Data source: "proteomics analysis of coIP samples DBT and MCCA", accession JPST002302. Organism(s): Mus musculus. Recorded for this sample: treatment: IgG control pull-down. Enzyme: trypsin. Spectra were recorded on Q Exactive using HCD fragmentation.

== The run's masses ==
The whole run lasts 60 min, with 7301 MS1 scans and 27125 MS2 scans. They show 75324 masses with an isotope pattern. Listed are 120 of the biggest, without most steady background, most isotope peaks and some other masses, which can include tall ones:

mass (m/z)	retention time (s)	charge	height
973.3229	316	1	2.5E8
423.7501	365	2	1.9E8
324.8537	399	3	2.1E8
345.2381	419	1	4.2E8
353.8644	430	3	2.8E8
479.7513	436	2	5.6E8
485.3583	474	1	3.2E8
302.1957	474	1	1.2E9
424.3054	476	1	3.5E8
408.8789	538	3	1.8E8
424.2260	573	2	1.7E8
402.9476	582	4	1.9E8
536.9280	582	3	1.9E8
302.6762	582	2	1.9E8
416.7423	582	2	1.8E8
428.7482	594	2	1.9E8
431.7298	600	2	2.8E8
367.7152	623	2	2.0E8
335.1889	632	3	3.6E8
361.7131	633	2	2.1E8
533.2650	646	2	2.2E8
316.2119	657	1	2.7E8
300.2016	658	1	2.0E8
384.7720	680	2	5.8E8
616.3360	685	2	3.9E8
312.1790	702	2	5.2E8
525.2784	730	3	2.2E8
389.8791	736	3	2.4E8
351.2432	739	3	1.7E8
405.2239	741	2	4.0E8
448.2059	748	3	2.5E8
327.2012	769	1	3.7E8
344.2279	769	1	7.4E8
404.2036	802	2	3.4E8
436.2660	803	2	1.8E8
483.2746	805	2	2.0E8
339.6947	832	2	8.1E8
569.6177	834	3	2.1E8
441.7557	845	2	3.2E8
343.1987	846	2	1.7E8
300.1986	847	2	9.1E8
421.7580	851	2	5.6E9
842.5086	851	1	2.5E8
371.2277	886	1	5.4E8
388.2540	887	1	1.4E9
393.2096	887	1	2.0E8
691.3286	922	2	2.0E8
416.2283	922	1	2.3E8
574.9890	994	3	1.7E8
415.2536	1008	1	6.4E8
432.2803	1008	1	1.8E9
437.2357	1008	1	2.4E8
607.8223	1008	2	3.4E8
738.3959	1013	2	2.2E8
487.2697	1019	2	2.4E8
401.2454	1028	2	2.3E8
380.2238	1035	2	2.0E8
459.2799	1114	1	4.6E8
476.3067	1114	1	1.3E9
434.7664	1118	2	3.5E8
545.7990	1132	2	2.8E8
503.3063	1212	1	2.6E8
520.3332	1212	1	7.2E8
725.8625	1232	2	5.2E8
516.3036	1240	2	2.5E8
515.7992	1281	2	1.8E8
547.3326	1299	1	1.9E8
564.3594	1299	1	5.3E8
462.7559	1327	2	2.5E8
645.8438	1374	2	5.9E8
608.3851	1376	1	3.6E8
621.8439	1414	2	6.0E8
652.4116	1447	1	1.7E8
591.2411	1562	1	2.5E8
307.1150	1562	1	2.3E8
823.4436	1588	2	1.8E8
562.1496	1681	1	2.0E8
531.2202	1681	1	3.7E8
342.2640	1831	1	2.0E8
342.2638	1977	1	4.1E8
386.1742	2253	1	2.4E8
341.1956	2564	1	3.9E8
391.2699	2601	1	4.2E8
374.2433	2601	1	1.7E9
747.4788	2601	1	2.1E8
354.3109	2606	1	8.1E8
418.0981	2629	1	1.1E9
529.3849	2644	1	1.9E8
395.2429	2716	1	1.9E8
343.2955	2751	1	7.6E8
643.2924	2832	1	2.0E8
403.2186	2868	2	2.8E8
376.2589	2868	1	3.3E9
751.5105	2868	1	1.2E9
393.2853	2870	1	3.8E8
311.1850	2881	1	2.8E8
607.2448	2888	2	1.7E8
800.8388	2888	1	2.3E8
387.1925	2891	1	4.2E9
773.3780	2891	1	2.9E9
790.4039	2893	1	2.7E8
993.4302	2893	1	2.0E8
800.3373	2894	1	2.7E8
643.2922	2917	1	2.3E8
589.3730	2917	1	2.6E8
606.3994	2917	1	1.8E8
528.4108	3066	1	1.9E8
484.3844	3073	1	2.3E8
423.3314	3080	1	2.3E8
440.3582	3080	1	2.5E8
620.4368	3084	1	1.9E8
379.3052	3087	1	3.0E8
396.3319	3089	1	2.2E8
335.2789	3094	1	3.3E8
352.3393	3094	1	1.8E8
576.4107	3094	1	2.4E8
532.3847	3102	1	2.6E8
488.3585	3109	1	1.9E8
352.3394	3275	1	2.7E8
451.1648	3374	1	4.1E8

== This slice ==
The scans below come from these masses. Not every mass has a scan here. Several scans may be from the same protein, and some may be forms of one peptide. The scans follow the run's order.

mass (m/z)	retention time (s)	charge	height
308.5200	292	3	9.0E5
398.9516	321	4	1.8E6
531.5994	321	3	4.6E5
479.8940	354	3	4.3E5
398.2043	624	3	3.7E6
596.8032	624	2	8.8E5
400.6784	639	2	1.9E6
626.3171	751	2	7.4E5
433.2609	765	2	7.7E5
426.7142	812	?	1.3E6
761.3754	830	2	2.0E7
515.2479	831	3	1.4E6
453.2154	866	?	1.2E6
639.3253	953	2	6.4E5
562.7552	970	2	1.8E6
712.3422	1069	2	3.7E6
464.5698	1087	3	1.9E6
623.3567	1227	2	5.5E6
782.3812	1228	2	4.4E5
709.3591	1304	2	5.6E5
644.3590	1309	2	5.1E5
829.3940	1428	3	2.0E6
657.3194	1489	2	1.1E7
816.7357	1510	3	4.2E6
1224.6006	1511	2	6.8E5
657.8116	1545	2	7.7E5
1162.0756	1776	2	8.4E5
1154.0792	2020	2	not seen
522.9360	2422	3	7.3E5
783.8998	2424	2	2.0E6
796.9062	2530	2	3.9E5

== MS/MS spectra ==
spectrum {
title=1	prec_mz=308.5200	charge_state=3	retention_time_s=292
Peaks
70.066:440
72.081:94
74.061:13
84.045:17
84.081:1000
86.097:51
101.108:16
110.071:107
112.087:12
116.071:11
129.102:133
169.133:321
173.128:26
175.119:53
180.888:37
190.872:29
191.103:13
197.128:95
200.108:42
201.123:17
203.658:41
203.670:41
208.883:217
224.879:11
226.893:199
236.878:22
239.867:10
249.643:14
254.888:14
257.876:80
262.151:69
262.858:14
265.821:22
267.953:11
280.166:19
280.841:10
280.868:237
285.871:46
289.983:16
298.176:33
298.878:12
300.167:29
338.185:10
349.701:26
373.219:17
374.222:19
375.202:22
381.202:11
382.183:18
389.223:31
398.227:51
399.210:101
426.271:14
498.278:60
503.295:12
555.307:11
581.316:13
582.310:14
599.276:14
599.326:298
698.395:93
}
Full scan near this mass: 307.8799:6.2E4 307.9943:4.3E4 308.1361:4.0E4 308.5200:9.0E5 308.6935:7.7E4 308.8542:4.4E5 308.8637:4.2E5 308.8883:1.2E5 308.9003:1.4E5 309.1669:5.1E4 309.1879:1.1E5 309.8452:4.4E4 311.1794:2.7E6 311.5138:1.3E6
Possible sequences: {"KPVTVHSR": "99%"}
From: Large ribosomal subunit protein eL19 (Rpl19, P84099)
Peak annotations:
Imm-K-NH3 84.081
Imm-P 70.066
y5 599.326
Imm-H 110.071
y3 399.210
Imm-V 72.081
y6 698.395
y2 262.151
y4 498.278
y1 175.119
y7 2+ 398.227
y3 2+ 200.108
internal PVT 298.176
y7-H2O 2+ 389.223
y5 2+ 300.167
y6 2+ 349.701
y7 3+ 265.821
internal PVT-H2O 280.166
y3-NH3 382.183
a1 101.108
b4 426.271
y4 2+ 249.643
Imm-T 74.061
y5-H2O 581.316
y3-H2O 2+ 191.103
Imm-R-NH3 112.087
y3-H2O 381.202
internal TVH 338.185

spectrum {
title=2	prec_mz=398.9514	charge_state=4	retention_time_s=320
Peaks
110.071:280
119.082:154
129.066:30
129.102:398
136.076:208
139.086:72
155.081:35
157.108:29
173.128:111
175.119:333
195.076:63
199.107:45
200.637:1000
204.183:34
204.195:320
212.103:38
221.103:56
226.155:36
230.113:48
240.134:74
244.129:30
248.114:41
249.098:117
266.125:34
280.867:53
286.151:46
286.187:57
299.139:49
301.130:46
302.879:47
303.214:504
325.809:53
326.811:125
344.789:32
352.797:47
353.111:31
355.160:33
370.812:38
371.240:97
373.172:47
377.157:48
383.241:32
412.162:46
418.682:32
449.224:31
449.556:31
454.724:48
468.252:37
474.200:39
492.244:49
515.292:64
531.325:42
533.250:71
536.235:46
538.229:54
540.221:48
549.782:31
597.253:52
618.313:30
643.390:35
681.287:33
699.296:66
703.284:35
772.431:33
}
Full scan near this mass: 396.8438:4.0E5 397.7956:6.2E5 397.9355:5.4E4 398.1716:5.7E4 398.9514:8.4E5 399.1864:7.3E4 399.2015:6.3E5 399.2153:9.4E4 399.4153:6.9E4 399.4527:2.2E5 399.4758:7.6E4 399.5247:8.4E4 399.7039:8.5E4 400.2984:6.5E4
Possible sequences: {"TQQHYYEKDPKR": "99%"}
From: Glycogen phosphorylase, muscle form (Pygm, Q9WUB3)
Peak annotations:
y3 2+ 200.637
y2 303.214
y1 175.119
Imm-H 110.071
Imm-Y 136.076
y4 515.292
y2-NH3 286.187
b2 230.113
internal EKD 373.172
internal YEKD 536.235
internal HY 301.130
b2-H2O 212.103
y7 2+ 468.252
internal PK 226.155
y5 643.390
internal QH 266.125
y6 772.431
internal EKD-H2O 355.160
y3-NH3 383.241
y8 2+ 549.782
internal KD 244.129
y9 2+ 618.313
y1-H2O 157.108

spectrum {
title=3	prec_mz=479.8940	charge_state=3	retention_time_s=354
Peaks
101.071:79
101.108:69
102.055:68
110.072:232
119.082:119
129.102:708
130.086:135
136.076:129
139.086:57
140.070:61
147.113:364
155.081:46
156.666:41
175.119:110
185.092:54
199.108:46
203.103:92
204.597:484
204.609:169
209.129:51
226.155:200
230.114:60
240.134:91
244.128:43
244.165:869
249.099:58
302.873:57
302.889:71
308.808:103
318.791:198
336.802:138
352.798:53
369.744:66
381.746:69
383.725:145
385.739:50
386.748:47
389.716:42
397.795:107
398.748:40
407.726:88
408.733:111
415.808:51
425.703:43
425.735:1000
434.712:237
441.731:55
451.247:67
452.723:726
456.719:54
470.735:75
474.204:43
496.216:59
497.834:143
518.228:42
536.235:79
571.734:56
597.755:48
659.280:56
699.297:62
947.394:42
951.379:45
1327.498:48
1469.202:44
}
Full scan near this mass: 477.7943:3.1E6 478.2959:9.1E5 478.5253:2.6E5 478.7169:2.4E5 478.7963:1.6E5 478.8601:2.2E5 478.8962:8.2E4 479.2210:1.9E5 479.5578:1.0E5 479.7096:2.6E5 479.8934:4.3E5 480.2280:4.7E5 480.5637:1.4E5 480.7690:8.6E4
Possible sequences: {"TQQ(deam)HYYEKDPK": "85%", "TQ(deam)QHYYEKDPK": "10%"}
From: Glycogen phosphorylase, muscle form (Pygm, Q9WUB3)
Peak annotations, taking the likeliest candidate:
y2 244.165
y1-H2O 129.102
y1 147.113
Imm-H 110.072
y2-H2O 226.155
y1-NH3 130.086
Imm-Y 136.076
Imm-Q 101.071
internal YEKD 536.235
Imm-K 101.108
Imm-E 102.055
b2 230.114
b4 496.216
b5 659.280
b9 2+ 597.755
b7 951.379

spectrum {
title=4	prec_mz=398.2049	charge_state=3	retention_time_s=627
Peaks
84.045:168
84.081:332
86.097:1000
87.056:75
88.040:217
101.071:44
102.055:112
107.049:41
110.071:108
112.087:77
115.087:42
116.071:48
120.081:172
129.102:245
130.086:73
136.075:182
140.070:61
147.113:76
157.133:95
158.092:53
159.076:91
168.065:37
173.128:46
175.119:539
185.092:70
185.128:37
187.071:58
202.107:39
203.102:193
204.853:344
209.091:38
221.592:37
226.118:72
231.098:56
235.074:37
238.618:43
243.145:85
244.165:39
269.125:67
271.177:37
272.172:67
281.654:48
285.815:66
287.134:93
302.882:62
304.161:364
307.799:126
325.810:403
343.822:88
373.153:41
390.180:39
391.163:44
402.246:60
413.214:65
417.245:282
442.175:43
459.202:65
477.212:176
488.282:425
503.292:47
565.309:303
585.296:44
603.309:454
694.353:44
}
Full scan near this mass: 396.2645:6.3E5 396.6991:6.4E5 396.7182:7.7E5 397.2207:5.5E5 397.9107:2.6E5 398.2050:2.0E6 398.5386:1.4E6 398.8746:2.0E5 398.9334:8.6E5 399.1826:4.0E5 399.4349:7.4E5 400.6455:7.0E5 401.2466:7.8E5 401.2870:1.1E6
Possible sequences: {"NKM(ox)SLDAIER": "99%"}
From: Carnitine O-palmitoyltransferase 1, muscle isoform (Cpt1b, Q924X2)
Peak annotations:
Imm-L/I 86.097
y1 175.119
y5 603.309
y4 488.282
y2 304.161
Imm-K-NH3 84.081
y3 417.245
Imm-D 88.040
b4 477.212
Imm-E-H2O 84.045
Imm-E 102.055
internal AI-CO 157.133
y2-NH3 287.134
internal DA-CO 159.076
b2 243.145
Imm-R-NH3 112.087
a1 87.056
b2-NH3 226.118
b4-CH4SO 413.214
b4-H2O 459.202
internal DA 187.071
y1-NH3 158.092
y5-H2O 585.296
b3-NH3 373.153
b3 390.180
internal M(ox)S 235.074
internal AI 185.128

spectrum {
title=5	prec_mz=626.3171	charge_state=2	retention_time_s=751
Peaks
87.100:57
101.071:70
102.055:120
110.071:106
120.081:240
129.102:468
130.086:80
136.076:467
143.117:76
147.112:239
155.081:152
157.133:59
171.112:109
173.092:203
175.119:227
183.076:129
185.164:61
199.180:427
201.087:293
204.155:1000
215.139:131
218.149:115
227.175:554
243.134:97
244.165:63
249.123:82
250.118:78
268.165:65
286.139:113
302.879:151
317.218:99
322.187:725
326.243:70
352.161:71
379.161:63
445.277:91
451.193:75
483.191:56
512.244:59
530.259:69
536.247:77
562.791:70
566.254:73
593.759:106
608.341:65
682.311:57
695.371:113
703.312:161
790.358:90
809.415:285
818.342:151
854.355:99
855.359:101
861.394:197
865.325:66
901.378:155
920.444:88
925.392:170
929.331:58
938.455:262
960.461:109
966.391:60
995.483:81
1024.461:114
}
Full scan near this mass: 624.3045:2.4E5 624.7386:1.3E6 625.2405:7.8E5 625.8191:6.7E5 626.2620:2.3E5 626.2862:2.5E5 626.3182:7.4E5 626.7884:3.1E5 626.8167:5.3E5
Possible sequences: {"EAIENSYQVAK": "99%"}
From: Carnitine O-palmitoyltransferase 1, muscle isoform (Cpt1b, Q924X2)
Peak annotations:
y1-H2O 129.102
Imm-Y 136.076
b2 201.087
y7 809.415
y8 938.455
y1 147.112
a2 173.092
b2-H2O 183.076
a1 102.055
y2 218.149
y6 695.371
y3 317.218
y4 445.277
y8-H2O 920.444
y1-NH3 130.086
Imm-Q 101.071
y5 608.341
internal SYQ 379.161

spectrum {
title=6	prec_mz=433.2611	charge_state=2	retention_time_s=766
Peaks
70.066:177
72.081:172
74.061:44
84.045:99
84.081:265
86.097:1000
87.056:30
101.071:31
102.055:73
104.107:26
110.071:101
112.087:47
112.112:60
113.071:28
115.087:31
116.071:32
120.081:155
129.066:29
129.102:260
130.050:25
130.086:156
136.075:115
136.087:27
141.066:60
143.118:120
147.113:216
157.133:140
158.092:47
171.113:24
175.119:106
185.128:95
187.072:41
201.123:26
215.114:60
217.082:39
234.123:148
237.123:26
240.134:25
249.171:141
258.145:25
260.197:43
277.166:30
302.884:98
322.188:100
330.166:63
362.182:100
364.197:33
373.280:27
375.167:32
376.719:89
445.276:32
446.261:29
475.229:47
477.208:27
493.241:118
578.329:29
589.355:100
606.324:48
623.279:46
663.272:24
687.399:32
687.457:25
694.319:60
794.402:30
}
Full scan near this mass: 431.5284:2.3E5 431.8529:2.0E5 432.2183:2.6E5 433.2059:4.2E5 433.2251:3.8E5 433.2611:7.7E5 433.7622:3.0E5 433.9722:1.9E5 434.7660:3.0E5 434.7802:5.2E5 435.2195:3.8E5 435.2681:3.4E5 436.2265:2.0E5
Possible sequences: {"(+26)-IHSEILK": "85%", "something else": "15%"}
From: Glycogen phosphorylase, muscle form (Pygm, Q9WUB3)
Peak annotations:
Imm-L/I 86.097
Imm-K-NH3 84.081
y1-H2O 129.102
y1 147.113
y1-NH3 130.086
a2 249.171
b4 493.241
Imm-H 110.071
y5 589.355
Imm-E-H2O 84.045
Imm-E 102.055
internal SEI 330.166
a1 112.112
b5 606.324
b4-H2O 475.229
y2 260.197
b3 364.197
b2 277.166
a5 578.329
y3 373.280

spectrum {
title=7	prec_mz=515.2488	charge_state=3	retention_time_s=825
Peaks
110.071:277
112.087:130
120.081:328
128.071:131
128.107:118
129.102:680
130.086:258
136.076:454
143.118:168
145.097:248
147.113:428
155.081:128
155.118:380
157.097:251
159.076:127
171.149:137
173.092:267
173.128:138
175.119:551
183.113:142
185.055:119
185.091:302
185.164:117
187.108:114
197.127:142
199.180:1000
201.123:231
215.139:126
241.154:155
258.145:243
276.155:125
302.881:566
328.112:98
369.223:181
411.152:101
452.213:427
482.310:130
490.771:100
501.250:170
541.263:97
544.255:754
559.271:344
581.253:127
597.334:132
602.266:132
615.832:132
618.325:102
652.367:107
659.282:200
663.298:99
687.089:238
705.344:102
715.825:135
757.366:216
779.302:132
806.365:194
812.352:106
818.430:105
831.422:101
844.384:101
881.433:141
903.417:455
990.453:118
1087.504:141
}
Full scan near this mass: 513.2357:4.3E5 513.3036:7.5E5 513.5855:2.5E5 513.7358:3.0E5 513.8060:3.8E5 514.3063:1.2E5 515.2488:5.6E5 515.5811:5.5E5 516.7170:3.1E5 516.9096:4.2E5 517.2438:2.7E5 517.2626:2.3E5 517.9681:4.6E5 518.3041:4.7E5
Possible sequences: {"ILDDPSPPQPGEEK plus a sodium ion in place of a proton (+21.982 Da), site not determined": "90%"}
From: Carnitine O-palmitoyltransferase 1, muscle isoform (Cpt1b, Q924X2)
Peak annotations:
a2 199.180
y10 2+ 544.255
y1-H2O 129.102
y8 903.417
y1 147.113
y8 2+ 452.213
y1-NH3 130.086
y2-H2O 258.145
y12 2+ 659.282
y7 806.365
y10 1087.504
y13 2+ 715.825
y5 581.253
y2 276.155
y9 990.453
internal DDP 328.112

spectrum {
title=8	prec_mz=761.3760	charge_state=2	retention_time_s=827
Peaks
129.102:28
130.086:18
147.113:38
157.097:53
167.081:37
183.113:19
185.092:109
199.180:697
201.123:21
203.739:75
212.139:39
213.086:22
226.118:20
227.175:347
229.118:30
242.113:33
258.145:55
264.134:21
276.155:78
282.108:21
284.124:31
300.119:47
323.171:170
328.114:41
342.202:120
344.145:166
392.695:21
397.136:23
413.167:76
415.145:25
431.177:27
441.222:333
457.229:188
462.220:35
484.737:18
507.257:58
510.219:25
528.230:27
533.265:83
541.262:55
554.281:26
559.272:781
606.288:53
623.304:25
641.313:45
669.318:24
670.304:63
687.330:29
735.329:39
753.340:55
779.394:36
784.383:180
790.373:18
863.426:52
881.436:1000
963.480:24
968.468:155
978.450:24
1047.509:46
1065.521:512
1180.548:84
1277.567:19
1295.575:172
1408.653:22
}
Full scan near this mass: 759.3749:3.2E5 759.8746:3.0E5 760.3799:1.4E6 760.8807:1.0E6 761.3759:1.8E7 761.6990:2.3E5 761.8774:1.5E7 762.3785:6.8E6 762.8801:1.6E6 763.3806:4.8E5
Against scan 7, the neutral mass is about 21.99 Da lighter. Shared peaks include scan 7's y1 and y2. Moved by the same mass, divided by the ion's charge: scan 7's y5 to 559.272, y7 to 784.383, y8 to 881.436, y8 2+ to 441.222, y9 to 968.468.
Possible sequences: {"ILDDPSPPQPGEEK": "99%"}
From: Carnitine O-palmitoyltransferase 1, muscle isoform (Cpt1b, Q924X2)
Peak annotations:
y8 881.436
y5 559.272
a2 199.180
y10 1065.521
b2 227.175
y8 2+ 441.222
b4 457.229
y7 784.383
y12 1295.575
internal PPQ 323.171
internal LDD 344.145
y9 968.468
b3 342.202
internal PS 185.092
y11 1180.548
y10 2+ 533.265
y2 276.155
internal PGEE 413.167
y6-NH3 670.304
internal PSPPQ 507.257
y5-H2O 541.262
y2-H2O 258.145
internal PPQPGE 606.288
internal PS-CO 157.097
y8-H2O 863.426
internal DPS 300.119
y10-H2O 1047.509
b6 641.313
internal DDP 328.114
y1 147.113
internal PS-H2O 167.081
y4 462.220
internal PGE 284.124
internal LD 229.118
y6 687.330
y1-H2O 129.102
b5 554.281
b6-H2O 623.304
internal DDPS 415.145
b9 963.480
y6-H2O 669.318
y13 1408.653
internal DP 213.086
internal DPS-H2O 282.108
y7 2+ 392.695
internal LD-CO 201.123
internal PQ 226.118
y12-H2O 1277.567
y1-NH3 130.086
y9 2+ 484.737

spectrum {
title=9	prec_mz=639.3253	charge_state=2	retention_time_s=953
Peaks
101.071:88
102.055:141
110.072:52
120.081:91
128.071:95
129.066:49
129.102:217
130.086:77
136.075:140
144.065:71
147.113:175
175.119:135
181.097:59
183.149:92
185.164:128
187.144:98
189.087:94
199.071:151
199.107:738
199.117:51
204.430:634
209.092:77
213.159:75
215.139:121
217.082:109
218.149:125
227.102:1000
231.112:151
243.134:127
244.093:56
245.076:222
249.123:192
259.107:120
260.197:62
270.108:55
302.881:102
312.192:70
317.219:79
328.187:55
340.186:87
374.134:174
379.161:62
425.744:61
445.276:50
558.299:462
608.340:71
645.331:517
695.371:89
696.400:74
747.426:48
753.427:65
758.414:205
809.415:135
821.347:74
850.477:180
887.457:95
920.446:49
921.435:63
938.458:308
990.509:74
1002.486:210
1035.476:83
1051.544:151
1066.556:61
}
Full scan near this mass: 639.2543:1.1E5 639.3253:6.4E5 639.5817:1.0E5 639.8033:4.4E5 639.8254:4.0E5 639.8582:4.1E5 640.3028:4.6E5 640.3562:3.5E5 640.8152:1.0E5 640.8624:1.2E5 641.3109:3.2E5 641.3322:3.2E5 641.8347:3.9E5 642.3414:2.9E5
Compared with scan 5, this peptide measures about 26.02 Da heavier. Recurring here: scan 5's y1, y2, y3, y4, y5, y6, y7 and y8. Shifted by that mass: that scan's b2 to 227.102.
Possible sequences: {"(+26)-EAIENSYQVAK": "85%", "something else": "15%"}
From: Carnitine O-palmitoyltransferase 1, muscle isoform (Cpt1b, Q924X2)
Peak annotations:
b2 227.102
a2 199.107
y8 938.458
y1-H2O 129.102
y1 147.113
y9 1051.544
Imm-E 102.055
Imm-Y 136.075
y7 809.415
y2 218.149
a1 128.071
y6 695.371
Imm-Q 101.071
b3 340.186
y3 317.219
b2-H2O 209.092
y1-NH3 130.086
y5 608.340
a3 312.192
y8-NH3 921.435
internal SYQ 379.161
y4 445.276
y8-H2O 920.446

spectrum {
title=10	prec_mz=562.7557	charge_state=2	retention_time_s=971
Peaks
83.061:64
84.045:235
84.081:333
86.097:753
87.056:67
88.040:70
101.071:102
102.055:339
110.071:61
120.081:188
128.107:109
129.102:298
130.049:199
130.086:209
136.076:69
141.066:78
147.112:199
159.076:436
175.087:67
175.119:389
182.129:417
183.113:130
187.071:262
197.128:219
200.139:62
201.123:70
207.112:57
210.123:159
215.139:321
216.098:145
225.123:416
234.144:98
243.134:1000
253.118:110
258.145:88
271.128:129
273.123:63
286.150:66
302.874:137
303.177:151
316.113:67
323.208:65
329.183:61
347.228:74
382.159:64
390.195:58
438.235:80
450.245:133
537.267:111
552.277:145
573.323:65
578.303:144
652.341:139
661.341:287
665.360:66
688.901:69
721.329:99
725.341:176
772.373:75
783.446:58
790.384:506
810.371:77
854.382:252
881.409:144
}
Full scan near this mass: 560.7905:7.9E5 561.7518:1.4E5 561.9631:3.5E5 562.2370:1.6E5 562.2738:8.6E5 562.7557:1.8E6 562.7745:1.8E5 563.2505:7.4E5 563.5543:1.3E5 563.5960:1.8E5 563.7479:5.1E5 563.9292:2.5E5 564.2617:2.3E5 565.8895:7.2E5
Possible sequences: {"(ac)-DLEM(ox)QFQR": "65%", "something else": "35%"}
From: Carnitine O-palmitoyltransferase 1, muscle isoform (Cpt1b, Q924X2), if the peptide is right
Peak annotations:
a2 243.134
Imm-L/I 86.097
y6-CH4SO 790.384
y1 175.119
Imm-E 102.055
y5-CH4SO 661.341
y6 854.382
Imm-E-H2O 84.045
a1 130.049
Imm-F 120.081
y5 725.341
y2 303.177
y4 578.303
y3 450.245
b2 271.128
b2-H2O 253.118
Imm-Q 101.071
Imm-D 88.040
y2-NH3 286.150
b3-H2O 382.159

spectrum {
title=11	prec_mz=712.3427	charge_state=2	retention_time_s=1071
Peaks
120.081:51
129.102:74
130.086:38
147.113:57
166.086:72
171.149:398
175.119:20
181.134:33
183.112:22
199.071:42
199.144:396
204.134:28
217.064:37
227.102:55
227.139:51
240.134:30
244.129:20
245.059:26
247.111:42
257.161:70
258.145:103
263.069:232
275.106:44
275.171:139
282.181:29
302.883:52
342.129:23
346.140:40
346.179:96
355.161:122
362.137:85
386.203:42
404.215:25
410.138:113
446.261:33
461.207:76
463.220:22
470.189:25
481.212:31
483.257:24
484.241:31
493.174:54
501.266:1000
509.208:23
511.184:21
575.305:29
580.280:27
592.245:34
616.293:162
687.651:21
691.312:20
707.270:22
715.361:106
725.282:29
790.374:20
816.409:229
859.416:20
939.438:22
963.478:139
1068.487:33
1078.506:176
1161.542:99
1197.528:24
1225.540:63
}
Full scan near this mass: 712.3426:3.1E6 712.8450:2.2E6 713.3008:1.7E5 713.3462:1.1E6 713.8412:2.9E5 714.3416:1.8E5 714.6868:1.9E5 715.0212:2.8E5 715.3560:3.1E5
Possible sequences: {"VVM(ox)DFTVDPEQK": "99%"}
From: Small ribosomal subunit protein mS39 (Ptcd3, Q14C51)
Peak annotations:
y4 501.266
a2 171.149
b2 199.144
internal M(ox)D 263.069
y7 816.409
y9 1078.506
y5 616.293
y8 963.478
y2 275.171
internal PEQ 355.161
internal M(ox)DF 410.138
y6 715.361
y2-NH3 258.145
y10-CH4SO 1161.542
b3 346.179
internal VM(ox)D 362.137
b4 461.207
y1-H2O 129.102
y2-H2O 257.161
y10 1225.540
y1 147.113
internal PE 227.102
Imm-F 120.081
y3-H2O 386.203
internal VM(ox) 247.111
y1-NH3 130.086
b2-H2O 181.134
y4-NH3 484.241
b3-CH4SO 282.181
internal DPEQ 470.189
y3 404.215
y4-H2O 483.257
internal VM(ox)DF 509.208
internal DPE 342.129
internal DFTV 463.220
internal M(ox)DFT 511.184
b8-CH4SO 859.416
b6-H2O 691.312
b7-H2O 790.374

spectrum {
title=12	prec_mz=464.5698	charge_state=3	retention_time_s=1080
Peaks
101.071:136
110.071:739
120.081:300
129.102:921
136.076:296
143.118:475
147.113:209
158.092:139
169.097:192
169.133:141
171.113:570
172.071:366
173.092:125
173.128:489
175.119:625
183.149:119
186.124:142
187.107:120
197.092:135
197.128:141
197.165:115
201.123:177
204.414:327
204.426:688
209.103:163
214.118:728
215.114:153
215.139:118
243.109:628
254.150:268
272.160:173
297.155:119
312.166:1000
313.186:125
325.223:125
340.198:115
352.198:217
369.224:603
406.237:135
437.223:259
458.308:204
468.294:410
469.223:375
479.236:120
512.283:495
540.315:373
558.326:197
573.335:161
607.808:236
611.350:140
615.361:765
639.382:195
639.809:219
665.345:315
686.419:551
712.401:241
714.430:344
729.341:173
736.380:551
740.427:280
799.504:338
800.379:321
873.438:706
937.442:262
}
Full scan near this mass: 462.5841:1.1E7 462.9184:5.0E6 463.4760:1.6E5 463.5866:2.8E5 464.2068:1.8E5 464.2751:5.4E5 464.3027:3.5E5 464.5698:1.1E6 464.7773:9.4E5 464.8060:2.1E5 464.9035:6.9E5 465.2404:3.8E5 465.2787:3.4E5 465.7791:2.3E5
Possible sequences: {"LGNAVHAM(ox)IMYR": "65%", "LGNAVHAMIM(ox)YR": "35%"}
From: Carnitine O-palmitoyltransferase 1, muscle isoform (Cpt1b, Q924X2)
Peak annotations, taking the likeliest candidate:
Imm-H 110.071
y7-CH4SO 873.438
internal GNA 243.109
y1 175.119
b2 171.113
y6-CH4SO 736.380
a2 143.118
y3 469.223
y6 800.379
y5-CH4SO 665.345
Imm-Y 136.076
y7 937.442
y11-CH4SO 2+ 607.808
y11 2+ 639.809
y5 729.341
y1-NH3 158.092

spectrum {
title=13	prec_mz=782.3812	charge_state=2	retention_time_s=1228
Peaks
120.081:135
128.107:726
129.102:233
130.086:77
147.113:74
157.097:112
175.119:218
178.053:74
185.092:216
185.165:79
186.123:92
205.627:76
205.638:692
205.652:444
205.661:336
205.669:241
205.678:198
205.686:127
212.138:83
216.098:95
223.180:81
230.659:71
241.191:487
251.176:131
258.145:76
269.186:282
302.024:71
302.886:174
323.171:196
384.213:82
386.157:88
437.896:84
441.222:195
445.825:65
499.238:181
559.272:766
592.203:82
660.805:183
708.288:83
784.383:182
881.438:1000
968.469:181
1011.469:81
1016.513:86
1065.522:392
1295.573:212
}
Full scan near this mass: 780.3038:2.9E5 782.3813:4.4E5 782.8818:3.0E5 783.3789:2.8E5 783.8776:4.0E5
Against scan 8, this peptide measures about 42.01 Da heavier. The peaks in common include scan 8's y1, y5, y7, y8, y8 2+, y9, y10 and y12. Moved by the same mass: scan 8's b2 to 269.186, b3 to 384.213, b4 to 499.238.
Possible sequences: {"(ac)-ILDDPSPPQPGEEK": "80%", "something else": "20%"}
From: Carnitine O-palmitoyltransferase 1, muscle isoform (Cpt1b, Q924X2), if the peptide is right
Peak annotations:
y8 881.438
y5 559.272
a1 128.107
a2 241.191
y10 1065.522
b2 269.186
y1-H2O 129.102
internal PS 185.092
y12 1295.573
internal PPQ 323.171
y8 2+ 441.222
y7 784.383
y9 968.469
b4 499.238
b2-H2O 251.176
internal PS-CO 157.097
b3 384.213
y1-NH3 130.086
y2-H2O 258.145
y1 147.113

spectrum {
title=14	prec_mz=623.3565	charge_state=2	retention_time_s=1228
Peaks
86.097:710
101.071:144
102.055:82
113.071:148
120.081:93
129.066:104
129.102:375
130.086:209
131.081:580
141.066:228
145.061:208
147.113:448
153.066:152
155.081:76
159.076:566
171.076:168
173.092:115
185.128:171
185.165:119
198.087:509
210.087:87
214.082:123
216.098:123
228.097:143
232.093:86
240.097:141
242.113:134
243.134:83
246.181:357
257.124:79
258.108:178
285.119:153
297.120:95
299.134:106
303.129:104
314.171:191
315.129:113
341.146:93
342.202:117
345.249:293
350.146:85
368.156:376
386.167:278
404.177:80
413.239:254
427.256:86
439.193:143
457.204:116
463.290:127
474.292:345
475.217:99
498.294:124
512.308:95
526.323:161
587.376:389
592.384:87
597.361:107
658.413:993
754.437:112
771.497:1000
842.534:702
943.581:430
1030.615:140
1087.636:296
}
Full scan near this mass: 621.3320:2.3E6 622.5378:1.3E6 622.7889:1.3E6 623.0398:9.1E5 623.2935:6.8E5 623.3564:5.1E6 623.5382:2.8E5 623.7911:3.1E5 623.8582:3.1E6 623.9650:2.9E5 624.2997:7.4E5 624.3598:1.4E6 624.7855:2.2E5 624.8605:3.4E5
Possible sequences: {"ASGSTALAIEVVK": "99%"}
From: Small ribosomal subunit protein mS39 (Ptcd3, Q14C51)
Peak annotations:
y7 771.497
y6 658.413
Imm-L/I 86.097
y8 842.534
a2 131.081
b2 159.076
b3-H2O 198.087
y1 147.113
y9 943.581
y5 587.376
y1-H2O 129.102
y2 246.181
y4 474.292
y11 1087.636
y3 345.249
b5-H2O 386.167
internal AIEV 413.239
b2-H2O 141.066
y1-NH3 130.086
internal SG 145.061
internal AIE 314.171
internal AL 185.128
b4-H2O 285.119
y10 1030.615
y9-H2O 2+ 463.290
b3 216.098
internal SGS-H2O 214.082
internal IEV 342.202
b6-H2O 457.204
internal TA 173.092
b4 303.129
b6 475.217
internal SGS 232.093
internal LAIE 427.256
internal IE 243.134
Imm-E 102.055
b5 404.177
internal TA-H2O 155.081

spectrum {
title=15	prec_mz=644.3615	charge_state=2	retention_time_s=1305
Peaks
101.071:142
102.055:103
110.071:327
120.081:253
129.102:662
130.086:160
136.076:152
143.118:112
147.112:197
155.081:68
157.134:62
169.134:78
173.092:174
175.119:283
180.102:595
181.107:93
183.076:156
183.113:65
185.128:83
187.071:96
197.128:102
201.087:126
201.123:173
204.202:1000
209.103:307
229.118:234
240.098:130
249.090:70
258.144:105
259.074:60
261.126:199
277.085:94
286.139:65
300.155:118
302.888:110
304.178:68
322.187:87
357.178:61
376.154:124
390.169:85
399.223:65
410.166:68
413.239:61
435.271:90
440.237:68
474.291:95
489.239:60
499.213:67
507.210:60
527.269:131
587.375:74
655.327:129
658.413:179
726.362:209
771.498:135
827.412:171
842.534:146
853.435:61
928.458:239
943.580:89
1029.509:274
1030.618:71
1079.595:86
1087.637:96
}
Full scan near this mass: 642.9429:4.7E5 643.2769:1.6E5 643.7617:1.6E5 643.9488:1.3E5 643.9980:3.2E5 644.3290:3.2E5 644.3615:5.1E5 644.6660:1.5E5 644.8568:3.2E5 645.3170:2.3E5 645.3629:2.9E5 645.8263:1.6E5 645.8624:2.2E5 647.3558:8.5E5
Against scan 14, the neutral mass is about 42.01 Da heavier. The peaks in common include scan 14's y4, y5, y6, y7, y8, y9, y10 and y11. Moved by the same mass: that scan's b2 to 201.087.
Possible sequences: {"(ac)-ASGSTALAIEVVK": "85%", "something else": "15%"}
From: Small ribosomal subunit protein mS39 (Ptcd3, Q14C51)
Peak annotations:
y1-H2O 129.102
y1 147.112
y6 658.413
a2 173.092
y1-NH3 130.086
b2-H2O 183.076
y8 842.534
y7 771.498
b3-H2O 240.098
b2 201.087
Imm-E 102.055
y11 1087.637
y4 474.291
y9 943.580
y5 587.375
y10 1030.618
b6-H2O 499.213

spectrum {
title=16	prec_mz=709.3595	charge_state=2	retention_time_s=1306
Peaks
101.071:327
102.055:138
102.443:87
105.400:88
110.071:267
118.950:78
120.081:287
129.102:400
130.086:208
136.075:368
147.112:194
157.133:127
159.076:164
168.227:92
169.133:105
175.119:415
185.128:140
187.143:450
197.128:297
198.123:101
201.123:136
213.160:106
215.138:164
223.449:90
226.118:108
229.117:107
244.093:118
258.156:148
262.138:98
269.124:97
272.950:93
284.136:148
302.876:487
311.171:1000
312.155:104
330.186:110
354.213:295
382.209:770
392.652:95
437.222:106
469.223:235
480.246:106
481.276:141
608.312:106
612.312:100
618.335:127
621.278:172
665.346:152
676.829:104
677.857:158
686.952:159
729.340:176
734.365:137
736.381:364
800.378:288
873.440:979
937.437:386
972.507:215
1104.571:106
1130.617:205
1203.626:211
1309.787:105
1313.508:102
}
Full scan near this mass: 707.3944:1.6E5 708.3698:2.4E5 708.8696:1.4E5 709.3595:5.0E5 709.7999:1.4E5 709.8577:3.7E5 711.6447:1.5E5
Possible sequences: {"(+26)-LGNAVHAMIM(ox)YR": "55%", "(+26)-LGNAVHAM(ox)IMYR": "35%"}
From: Carnitine O-palmitoyltransferase 1, muscle isoform (Cpt1b, Q924X2)
Peak annotations, taking the likeliest candidate:
b3 311.171
y7-CH4SO 873.440
b4 382.209
y1 175.119
y7 937.437
Imm-Y 136.075
y6-CH4SO 736.381
b2 197.128
a4 354.213
y6 800.378
Imm-H 110.071
y7 2+ 469.223
y8-CH4SO 972.507
y5 729.340
y5-CH4SO 665.346
b5 481.276
b6 618.335
y7-CH4SO 2+ 437.222
a2 169.133

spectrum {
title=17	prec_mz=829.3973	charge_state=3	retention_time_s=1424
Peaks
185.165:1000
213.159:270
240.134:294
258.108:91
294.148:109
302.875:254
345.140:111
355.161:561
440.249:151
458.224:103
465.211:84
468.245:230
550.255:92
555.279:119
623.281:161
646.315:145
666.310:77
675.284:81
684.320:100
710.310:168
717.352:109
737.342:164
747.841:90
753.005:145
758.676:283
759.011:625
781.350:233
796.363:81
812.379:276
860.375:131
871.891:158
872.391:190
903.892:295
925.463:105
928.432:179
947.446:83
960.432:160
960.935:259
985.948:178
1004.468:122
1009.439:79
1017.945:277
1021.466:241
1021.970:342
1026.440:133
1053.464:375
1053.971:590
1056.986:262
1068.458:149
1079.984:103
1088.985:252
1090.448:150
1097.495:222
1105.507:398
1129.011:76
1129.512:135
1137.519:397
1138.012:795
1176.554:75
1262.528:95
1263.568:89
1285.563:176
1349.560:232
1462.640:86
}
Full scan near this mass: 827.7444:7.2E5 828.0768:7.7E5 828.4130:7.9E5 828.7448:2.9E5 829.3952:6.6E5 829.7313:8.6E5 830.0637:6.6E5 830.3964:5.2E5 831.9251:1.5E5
Possible sequences: {"VIPAADLSEQISTAGTEASGTGNM(ox)K with a sodium ion in place of a proton (+21.982 Da) (unlocalised)": "90%"}
From: Glycogen phosphorylase, muscle form (Pygm, Q9WUB3)
Peak annotations:
a2 185.165
y23 2+ 13C 1138.012
y23 3+ 13C 759.011
y21 2+ 13C 1053.971
internal PAAD 355.161
y23-CH4SO 2+ 1105.507
y23 2+ 1137.519
y21 2+ 1053.464
y21-CH4SO 2+ 13C 1021.970
y18 2+ 903.892
internal PAA 240.134
y23 3+ 758.676
y20 2+ 1017.945
b2 213.159
y22-CH4SO 2+ 1056.986
y19 2+ 13C 960.935
y22 2+ 1088.985
y21-CH4SO 2+ 1021.466
y8 781.350
y14 1349.560
internal PAADL 468.245
y18-CH4SO 2+ 13C 872.391
y19-CH4SO 2+ 928.432
y20-CH4SO 2+ 985.948
y14-CH4SO 1285.563
y7 710.310
y6 623.281
y19 2+ 960.432
y18-CH4SO 2+ 871.891
y11 1090.448
y7-CH4SO 646.315
y11-CH4SO 1026.440
y17 2+ 860.375
internal PAADLS 555.279
internal SEQ 345.140
y2 294.148
y8-CH4SO 717.352
y22-H2O 2+ 1079.984
internal LSEQ 458.224
y13 1262.528
internal AAD 258.108
y15 1462.640
y4 465.211
y14 2+ 675.284
y20-NH3 2+ 1009.439

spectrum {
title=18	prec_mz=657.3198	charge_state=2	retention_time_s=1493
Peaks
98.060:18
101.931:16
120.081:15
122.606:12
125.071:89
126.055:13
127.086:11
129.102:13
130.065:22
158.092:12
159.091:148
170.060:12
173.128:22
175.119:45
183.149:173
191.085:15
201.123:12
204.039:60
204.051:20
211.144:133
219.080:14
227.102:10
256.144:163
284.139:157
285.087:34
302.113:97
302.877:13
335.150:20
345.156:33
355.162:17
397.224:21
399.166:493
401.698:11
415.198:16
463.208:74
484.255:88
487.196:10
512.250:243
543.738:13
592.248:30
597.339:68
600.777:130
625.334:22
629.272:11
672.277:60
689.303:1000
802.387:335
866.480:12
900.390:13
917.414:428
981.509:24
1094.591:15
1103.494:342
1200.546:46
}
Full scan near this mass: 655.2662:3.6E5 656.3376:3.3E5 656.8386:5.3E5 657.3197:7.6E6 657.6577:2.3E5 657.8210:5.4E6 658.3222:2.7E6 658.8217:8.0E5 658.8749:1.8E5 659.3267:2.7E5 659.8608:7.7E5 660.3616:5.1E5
Possible sequences: {"LPWDIPEQC(cam)R": "99%"}
From: Carnitine O-palmitoyltransferase 1, muscle isoform (Cpt1b, Q924X2)
Peak annotations:
y5 689.303
internal PWD 399.166
y7 917.414
y8 1103.494
y6 802.387
b4 512.250
a2 183.149
internal PW-CO 256.144
internal PW 284.139
Imm-W 159.091
b2 211.144
y9 2+ 600.777
internal WD 302.113
a4 484.255
y3 463.208
a5 597.339
y5-NH3 672.277
y9 1200.546
y1 175.119
y5 2+ 345.156
y4 592.248
b5 625.334
b3 397.224
y2 335.150
internal PEQ 355.162
internal WDI 415.198
y7-NH3 900.390
y8-NH3 2+ 543.738
y1-NH3 158.092
y6 2+ 401.698
internal PE 227.102

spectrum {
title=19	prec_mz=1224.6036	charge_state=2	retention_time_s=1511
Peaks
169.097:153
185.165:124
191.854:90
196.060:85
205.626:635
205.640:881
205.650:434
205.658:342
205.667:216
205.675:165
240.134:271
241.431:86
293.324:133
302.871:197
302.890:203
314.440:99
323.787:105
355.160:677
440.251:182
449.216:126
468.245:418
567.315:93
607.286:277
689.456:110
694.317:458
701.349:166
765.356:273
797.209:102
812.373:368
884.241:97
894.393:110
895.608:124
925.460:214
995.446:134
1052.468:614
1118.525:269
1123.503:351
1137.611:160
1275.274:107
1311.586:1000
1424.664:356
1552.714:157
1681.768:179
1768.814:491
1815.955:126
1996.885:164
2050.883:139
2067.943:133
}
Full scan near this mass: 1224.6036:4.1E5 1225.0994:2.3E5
Against scan 17, this peptide measures about 37.98 Da lighter. Shifted by that mass, divided by the ion's charge: scan 17's y11 to 1052.468, y14 to 1311.586, y15 to 1424.664, y23 2+ to 1118.525.
Possible sequences: {"VIPAADLSEQISTAGTEASGTGNMK": "99%"}
From: Glycogen phosphorylase, muscle form (Pygm, Q9WUB3)
Peak annotations:
y14 1311.586
internal PAAD 355.160
y11 1052.468
y18 1768.814
y7 694.317
internal PAADL 468.245
y15 1424.664
y12 1123.503
y6 607.286
y8 765.356
internal PAA 240.134
y23 2+ 1118.525
y17 1681.768
y20 1996.885
b11 1137.611
y16 1552.714
internal PA 169.097
y10 995.446
y21 2067.943
y4 449.216
a2 185.165
y9 894.393
b6 567.315

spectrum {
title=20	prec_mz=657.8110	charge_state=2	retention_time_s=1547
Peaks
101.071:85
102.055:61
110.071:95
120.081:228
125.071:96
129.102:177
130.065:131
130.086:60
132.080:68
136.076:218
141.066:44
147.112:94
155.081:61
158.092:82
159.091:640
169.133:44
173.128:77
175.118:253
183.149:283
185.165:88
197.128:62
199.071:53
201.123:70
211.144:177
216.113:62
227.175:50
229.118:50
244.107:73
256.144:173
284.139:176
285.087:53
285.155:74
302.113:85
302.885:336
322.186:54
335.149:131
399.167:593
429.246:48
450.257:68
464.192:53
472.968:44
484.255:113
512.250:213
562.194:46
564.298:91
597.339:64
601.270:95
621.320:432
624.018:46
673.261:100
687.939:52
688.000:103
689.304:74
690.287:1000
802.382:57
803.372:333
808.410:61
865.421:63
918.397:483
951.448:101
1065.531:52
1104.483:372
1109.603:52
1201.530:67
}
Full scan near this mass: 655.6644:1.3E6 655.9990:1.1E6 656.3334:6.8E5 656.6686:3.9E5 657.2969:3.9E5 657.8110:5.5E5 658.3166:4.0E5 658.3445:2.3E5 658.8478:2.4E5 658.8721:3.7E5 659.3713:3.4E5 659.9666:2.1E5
Compared with scan 18, this peptide measures about 0.98 Da heavier. Shared peaks include that scan's b2, b4, y1 and y2. Moved by the same mass: that scan's y3 to 464.192, y5 to 690.287, y6 to 803.372, y7 to 918.397, y8 to 1104.483.
Possible sequences: {"LPWDIPEQ(deam)C(cam)R": "99%"}
From: Carnitine O-palmitoyltransferase 1, muscle isoform (Cpt1b, Q924X2)
Peak annotations:
y5 690.287
Imm-W 159.091
internal PWD 399.167
y7 918.397
y8 1104.483
y6 803.372
a2 183.149
y1 175.118
b4 512.250
b2 211.144
internal PW 284.139
internal PW-CO 256.144
y2 335.149
a4 484.255
y5-NH3 673.261
y9 2+ 601.270
internal WD 302.113
y1-NH3 158.092
internal DI-CO 201.123
y9 1201.530
Imm-E 102.055
y3 464.192
internal DI 229.118

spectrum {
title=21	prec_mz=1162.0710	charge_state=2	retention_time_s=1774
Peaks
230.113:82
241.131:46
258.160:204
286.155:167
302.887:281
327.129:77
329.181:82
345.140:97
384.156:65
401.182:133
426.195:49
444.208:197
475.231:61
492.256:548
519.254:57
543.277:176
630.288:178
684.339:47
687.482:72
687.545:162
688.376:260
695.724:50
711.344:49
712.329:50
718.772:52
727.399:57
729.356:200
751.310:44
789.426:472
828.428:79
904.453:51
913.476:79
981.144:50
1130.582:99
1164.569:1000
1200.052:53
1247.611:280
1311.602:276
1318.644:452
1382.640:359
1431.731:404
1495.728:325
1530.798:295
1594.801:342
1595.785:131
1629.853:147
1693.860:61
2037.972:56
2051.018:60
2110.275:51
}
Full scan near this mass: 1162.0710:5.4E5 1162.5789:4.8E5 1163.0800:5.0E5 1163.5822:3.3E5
Possible sequences: {"WVDTQVVLAM(ox)PYDTPVPGYR": "99%"}
From: Glycogen phosphorylase, muscle form (Pygm, Q9WUB3)
Peak annotations:
y10 1164.569
y4 492.256
y7 789.426
y12-CH4SO 1318.644
y13-CH4SO 1431.731
y12 1382.640
y14 1594.801
y13 1495.728
y14-CH4SO 1530.798
y11-CH4SO 1247.611
y11 1311.602
y6 688.376
a2 258.160
b6 729.356
internal VDTQ 444.208
b5 630.288
b2 286.155
y15-CH4SO 1629.853
b3 401.182
internal DTQ 345.140
internal TQV 329.181
internal TQ 230.113
b7 828.428
internal DTQ-H2O 327.129
y4-NH3 475.231
y15 1693.860
y8 904.453
b6-NH3 712.329
b6-H2O 711.344

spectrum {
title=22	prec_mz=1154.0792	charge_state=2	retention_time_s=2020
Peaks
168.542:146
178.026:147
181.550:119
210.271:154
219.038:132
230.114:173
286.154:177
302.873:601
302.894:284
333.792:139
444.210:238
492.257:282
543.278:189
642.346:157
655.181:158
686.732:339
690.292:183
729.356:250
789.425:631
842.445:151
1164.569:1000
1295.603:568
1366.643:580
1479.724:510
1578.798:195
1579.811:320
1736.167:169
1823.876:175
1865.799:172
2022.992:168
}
Compared with scan 21, this peptide measures about 15.98 Da lighter. The peaks in common include that scan's b2, b6, y4, y7 and y10. Shifted by that mass: scan 21's y11 to 1295.603, y12 to 1366.643, y13 to 1479.724, y14 to 1578.798.
Possible sequences: {"WVDTQVVLAMPYDTPVPGYR": "90%"}
From: Glycogen phosphorylase, muscle form (Pygm, Q9WUB3)
Peak annotations:
y10 1164.569
y7 789.425
y12 1366.643
y11 1295.603
y13 1479.724
y14 13C 1579.811
y4 492.257
b6 729.356
internal VDTQ 444.210
y14 1578.798
b2 286.154
internal TQ 230.114

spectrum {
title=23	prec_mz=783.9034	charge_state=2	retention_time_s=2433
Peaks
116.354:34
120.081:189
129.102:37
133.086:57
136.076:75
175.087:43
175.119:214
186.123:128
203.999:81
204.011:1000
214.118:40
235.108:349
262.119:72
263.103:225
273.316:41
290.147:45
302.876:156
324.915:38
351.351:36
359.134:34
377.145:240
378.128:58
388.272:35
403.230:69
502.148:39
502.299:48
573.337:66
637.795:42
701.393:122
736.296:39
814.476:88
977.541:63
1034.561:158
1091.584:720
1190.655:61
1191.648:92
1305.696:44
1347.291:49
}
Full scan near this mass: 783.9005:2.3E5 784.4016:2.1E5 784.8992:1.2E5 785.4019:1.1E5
Possible sequences: {"DFNVGGYIQAVLDR": "99%"}
From: Glycogen phosphorylase, muscle form (Pygm, Q9WUB3)
Peak annotations:
y10 1091.584
a2 235.108
b3 377.145
b2 263.103
y1 175.119
Imm-F 120.081
y9 1034.561
internal NV-CO 186.123
y6 701.393
y7 814.476
Imm-Y 136.076
internal FN 262.119
y3 403.230
y5 573.337
y8 977.541
y11 1190.655
y4 502.299
y2 290.147
internal NV 214.118
b7-NH3 736.296
b3-H2O 359.134

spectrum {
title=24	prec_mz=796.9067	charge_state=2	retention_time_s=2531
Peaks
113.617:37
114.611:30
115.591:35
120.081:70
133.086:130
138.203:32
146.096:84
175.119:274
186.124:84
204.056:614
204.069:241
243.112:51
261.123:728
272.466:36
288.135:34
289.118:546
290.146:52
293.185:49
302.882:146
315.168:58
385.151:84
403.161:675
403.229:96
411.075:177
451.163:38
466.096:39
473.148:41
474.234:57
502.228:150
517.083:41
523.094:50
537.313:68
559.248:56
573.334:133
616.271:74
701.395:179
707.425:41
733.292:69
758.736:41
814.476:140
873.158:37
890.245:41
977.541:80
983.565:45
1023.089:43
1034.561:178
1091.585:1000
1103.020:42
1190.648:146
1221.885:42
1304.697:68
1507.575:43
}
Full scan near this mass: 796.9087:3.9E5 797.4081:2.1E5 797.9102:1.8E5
Relative to scan 23, the neutral mass is about 26.01 Da heavier. Recurring here: scan 23's y3, y5, y6, y7, y8, y9, y10 and y11. Shifted by that mass: that scan's b2 to 289.118, b3 to 403.161.
Possible sequences: {"(+26)-DFNVGGYIQAVLDR": "85%", "something else": "15%"}
From: Glycogen phosphorylase, muscle form (Pygm, Q9WUB3)
Peak annotations:
y10 1091.585
a2 261.123
b3 403.161
b2 289.118
y1 175.119
y6 701.395
y9 1034.561
b4 502.228
y11 1190.648
y7 814.476
y5 573.334
y3 403.229
b3-H2O 385.151
y8 977.541
b6 616.271
Imm-F 120.081
y12 1304.697
a4 474.234
b5 559.248
y2 290.146

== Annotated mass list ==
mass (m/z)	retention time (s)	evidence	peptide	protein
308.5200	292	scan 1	KPVTVHSR	Rpl19
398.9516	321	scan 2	TQQHYYEKDPKR	Pygm
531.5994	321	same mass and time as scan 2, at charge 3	TQQHYYEKDPKR	Pygm
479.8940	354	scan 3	TQQ(deam)HYYEKDPK (site uncertain)	Pygm
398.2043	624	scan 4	NKM(ox)SLDAIER	Cpt1b
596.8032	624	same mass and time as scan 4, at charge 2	NKM(ox)SLDAIER	Cpt1b
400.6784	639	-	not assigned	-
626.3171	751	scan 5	EAIENSYQVAK	Cpt1b
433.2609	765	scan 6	(+26)-IHSEILK	Pygm
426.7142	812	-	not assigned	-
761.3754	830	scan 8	ILDDPSPPQPGEEK	Cpt1b
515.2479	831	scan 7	ILDDPSPPQPGEEK with a sodium ion in place of a proton (+21.982 Da); the site is not settled	Cpt1b
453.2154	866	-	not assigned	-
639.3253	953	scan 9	(+26)-EAIENSYQVAK	Cpt1b
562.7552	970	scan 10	(ac)-DLEM(ox)QFQR (uncertain)	Cpt1b, if the peptide is right
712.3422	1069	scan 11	VVM(ox)DFTVDPEQK	Ptcd3
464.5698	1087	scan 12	LGNAVHAM(ox)IMYR (site uncertain)	Cpt1b
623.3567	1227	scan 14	ASGSTALAIEVVK	Ptcd3
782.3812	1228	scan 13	(ac)-ILDDPSPPQPGEEK (uncertain)	Cpt1b, if the peptide is right
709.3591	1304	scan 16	(+26)-LGNAVHAMIM(ox)YR (site uncertain)	Cpt1b
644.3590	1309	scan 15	(ac)-ASGSTALAIEVVK	Ptcd3
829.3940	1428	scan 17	VIPAADLSEQISTAGTEASGTGNM(ox)K with a sodium ion in place of a proton (+21.982 Da) (unlocalised)	Pygm
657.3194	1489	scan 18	LPWDIPEQC(cam)R	Cpt1b
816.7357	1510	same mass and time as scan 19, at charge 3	VIPAADLSEQISTAGTEASGTGNMK	Pygm
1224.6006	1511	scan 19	VIPAADLSEQISTAGTEASGTGNMK	Pygm
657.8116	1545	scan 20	LPWDIPEQ(deam)C(cam)R	Cpt1b
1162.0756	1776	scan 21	WVDTQVVLAM(ox)PYDTPVPGYR	Pygm
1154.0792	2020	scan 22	WVDTQVVLAMPYDTPVPGYR	Pygm
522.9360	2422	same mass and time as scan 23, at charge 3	DFNVGGYIQAVLDR	Pygm
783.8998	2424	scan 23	DFNVGGYIQAVLDR	Pygm
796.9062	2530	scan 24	(+26)-DFNVGGYIQAVLDR	Pygm

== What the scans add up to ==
- Scans 2, 3, 6, 17, 19, 21, 22, 23 and 24: 6 peptides of Glycogen phosphorylase, muscle form (Pygm, Q9WUB3). These scans cover residues 71-82, 216-235, 257-270, 459-465 and 657-681 of its 842 residues.
- Scans 4, 5, 7, 8, 9, 12, 16, 18 and 20: 5 peptides of Carnitine O-palmitoyltransferase 1, muscle isoform (Cpt1b, Q924X2). These scans cover residues 274-285, 367-380, 405-414 and 518-538 of its 772 residues. Scans 10 and 13 may belong here too.
- Scans 11, 14 and 15: 2 peptides of Small ribosomal subunit protein mS39 (Ptcd3, Q14C51). These scans cover residues 620-632 and 649-660 of its 685 residues.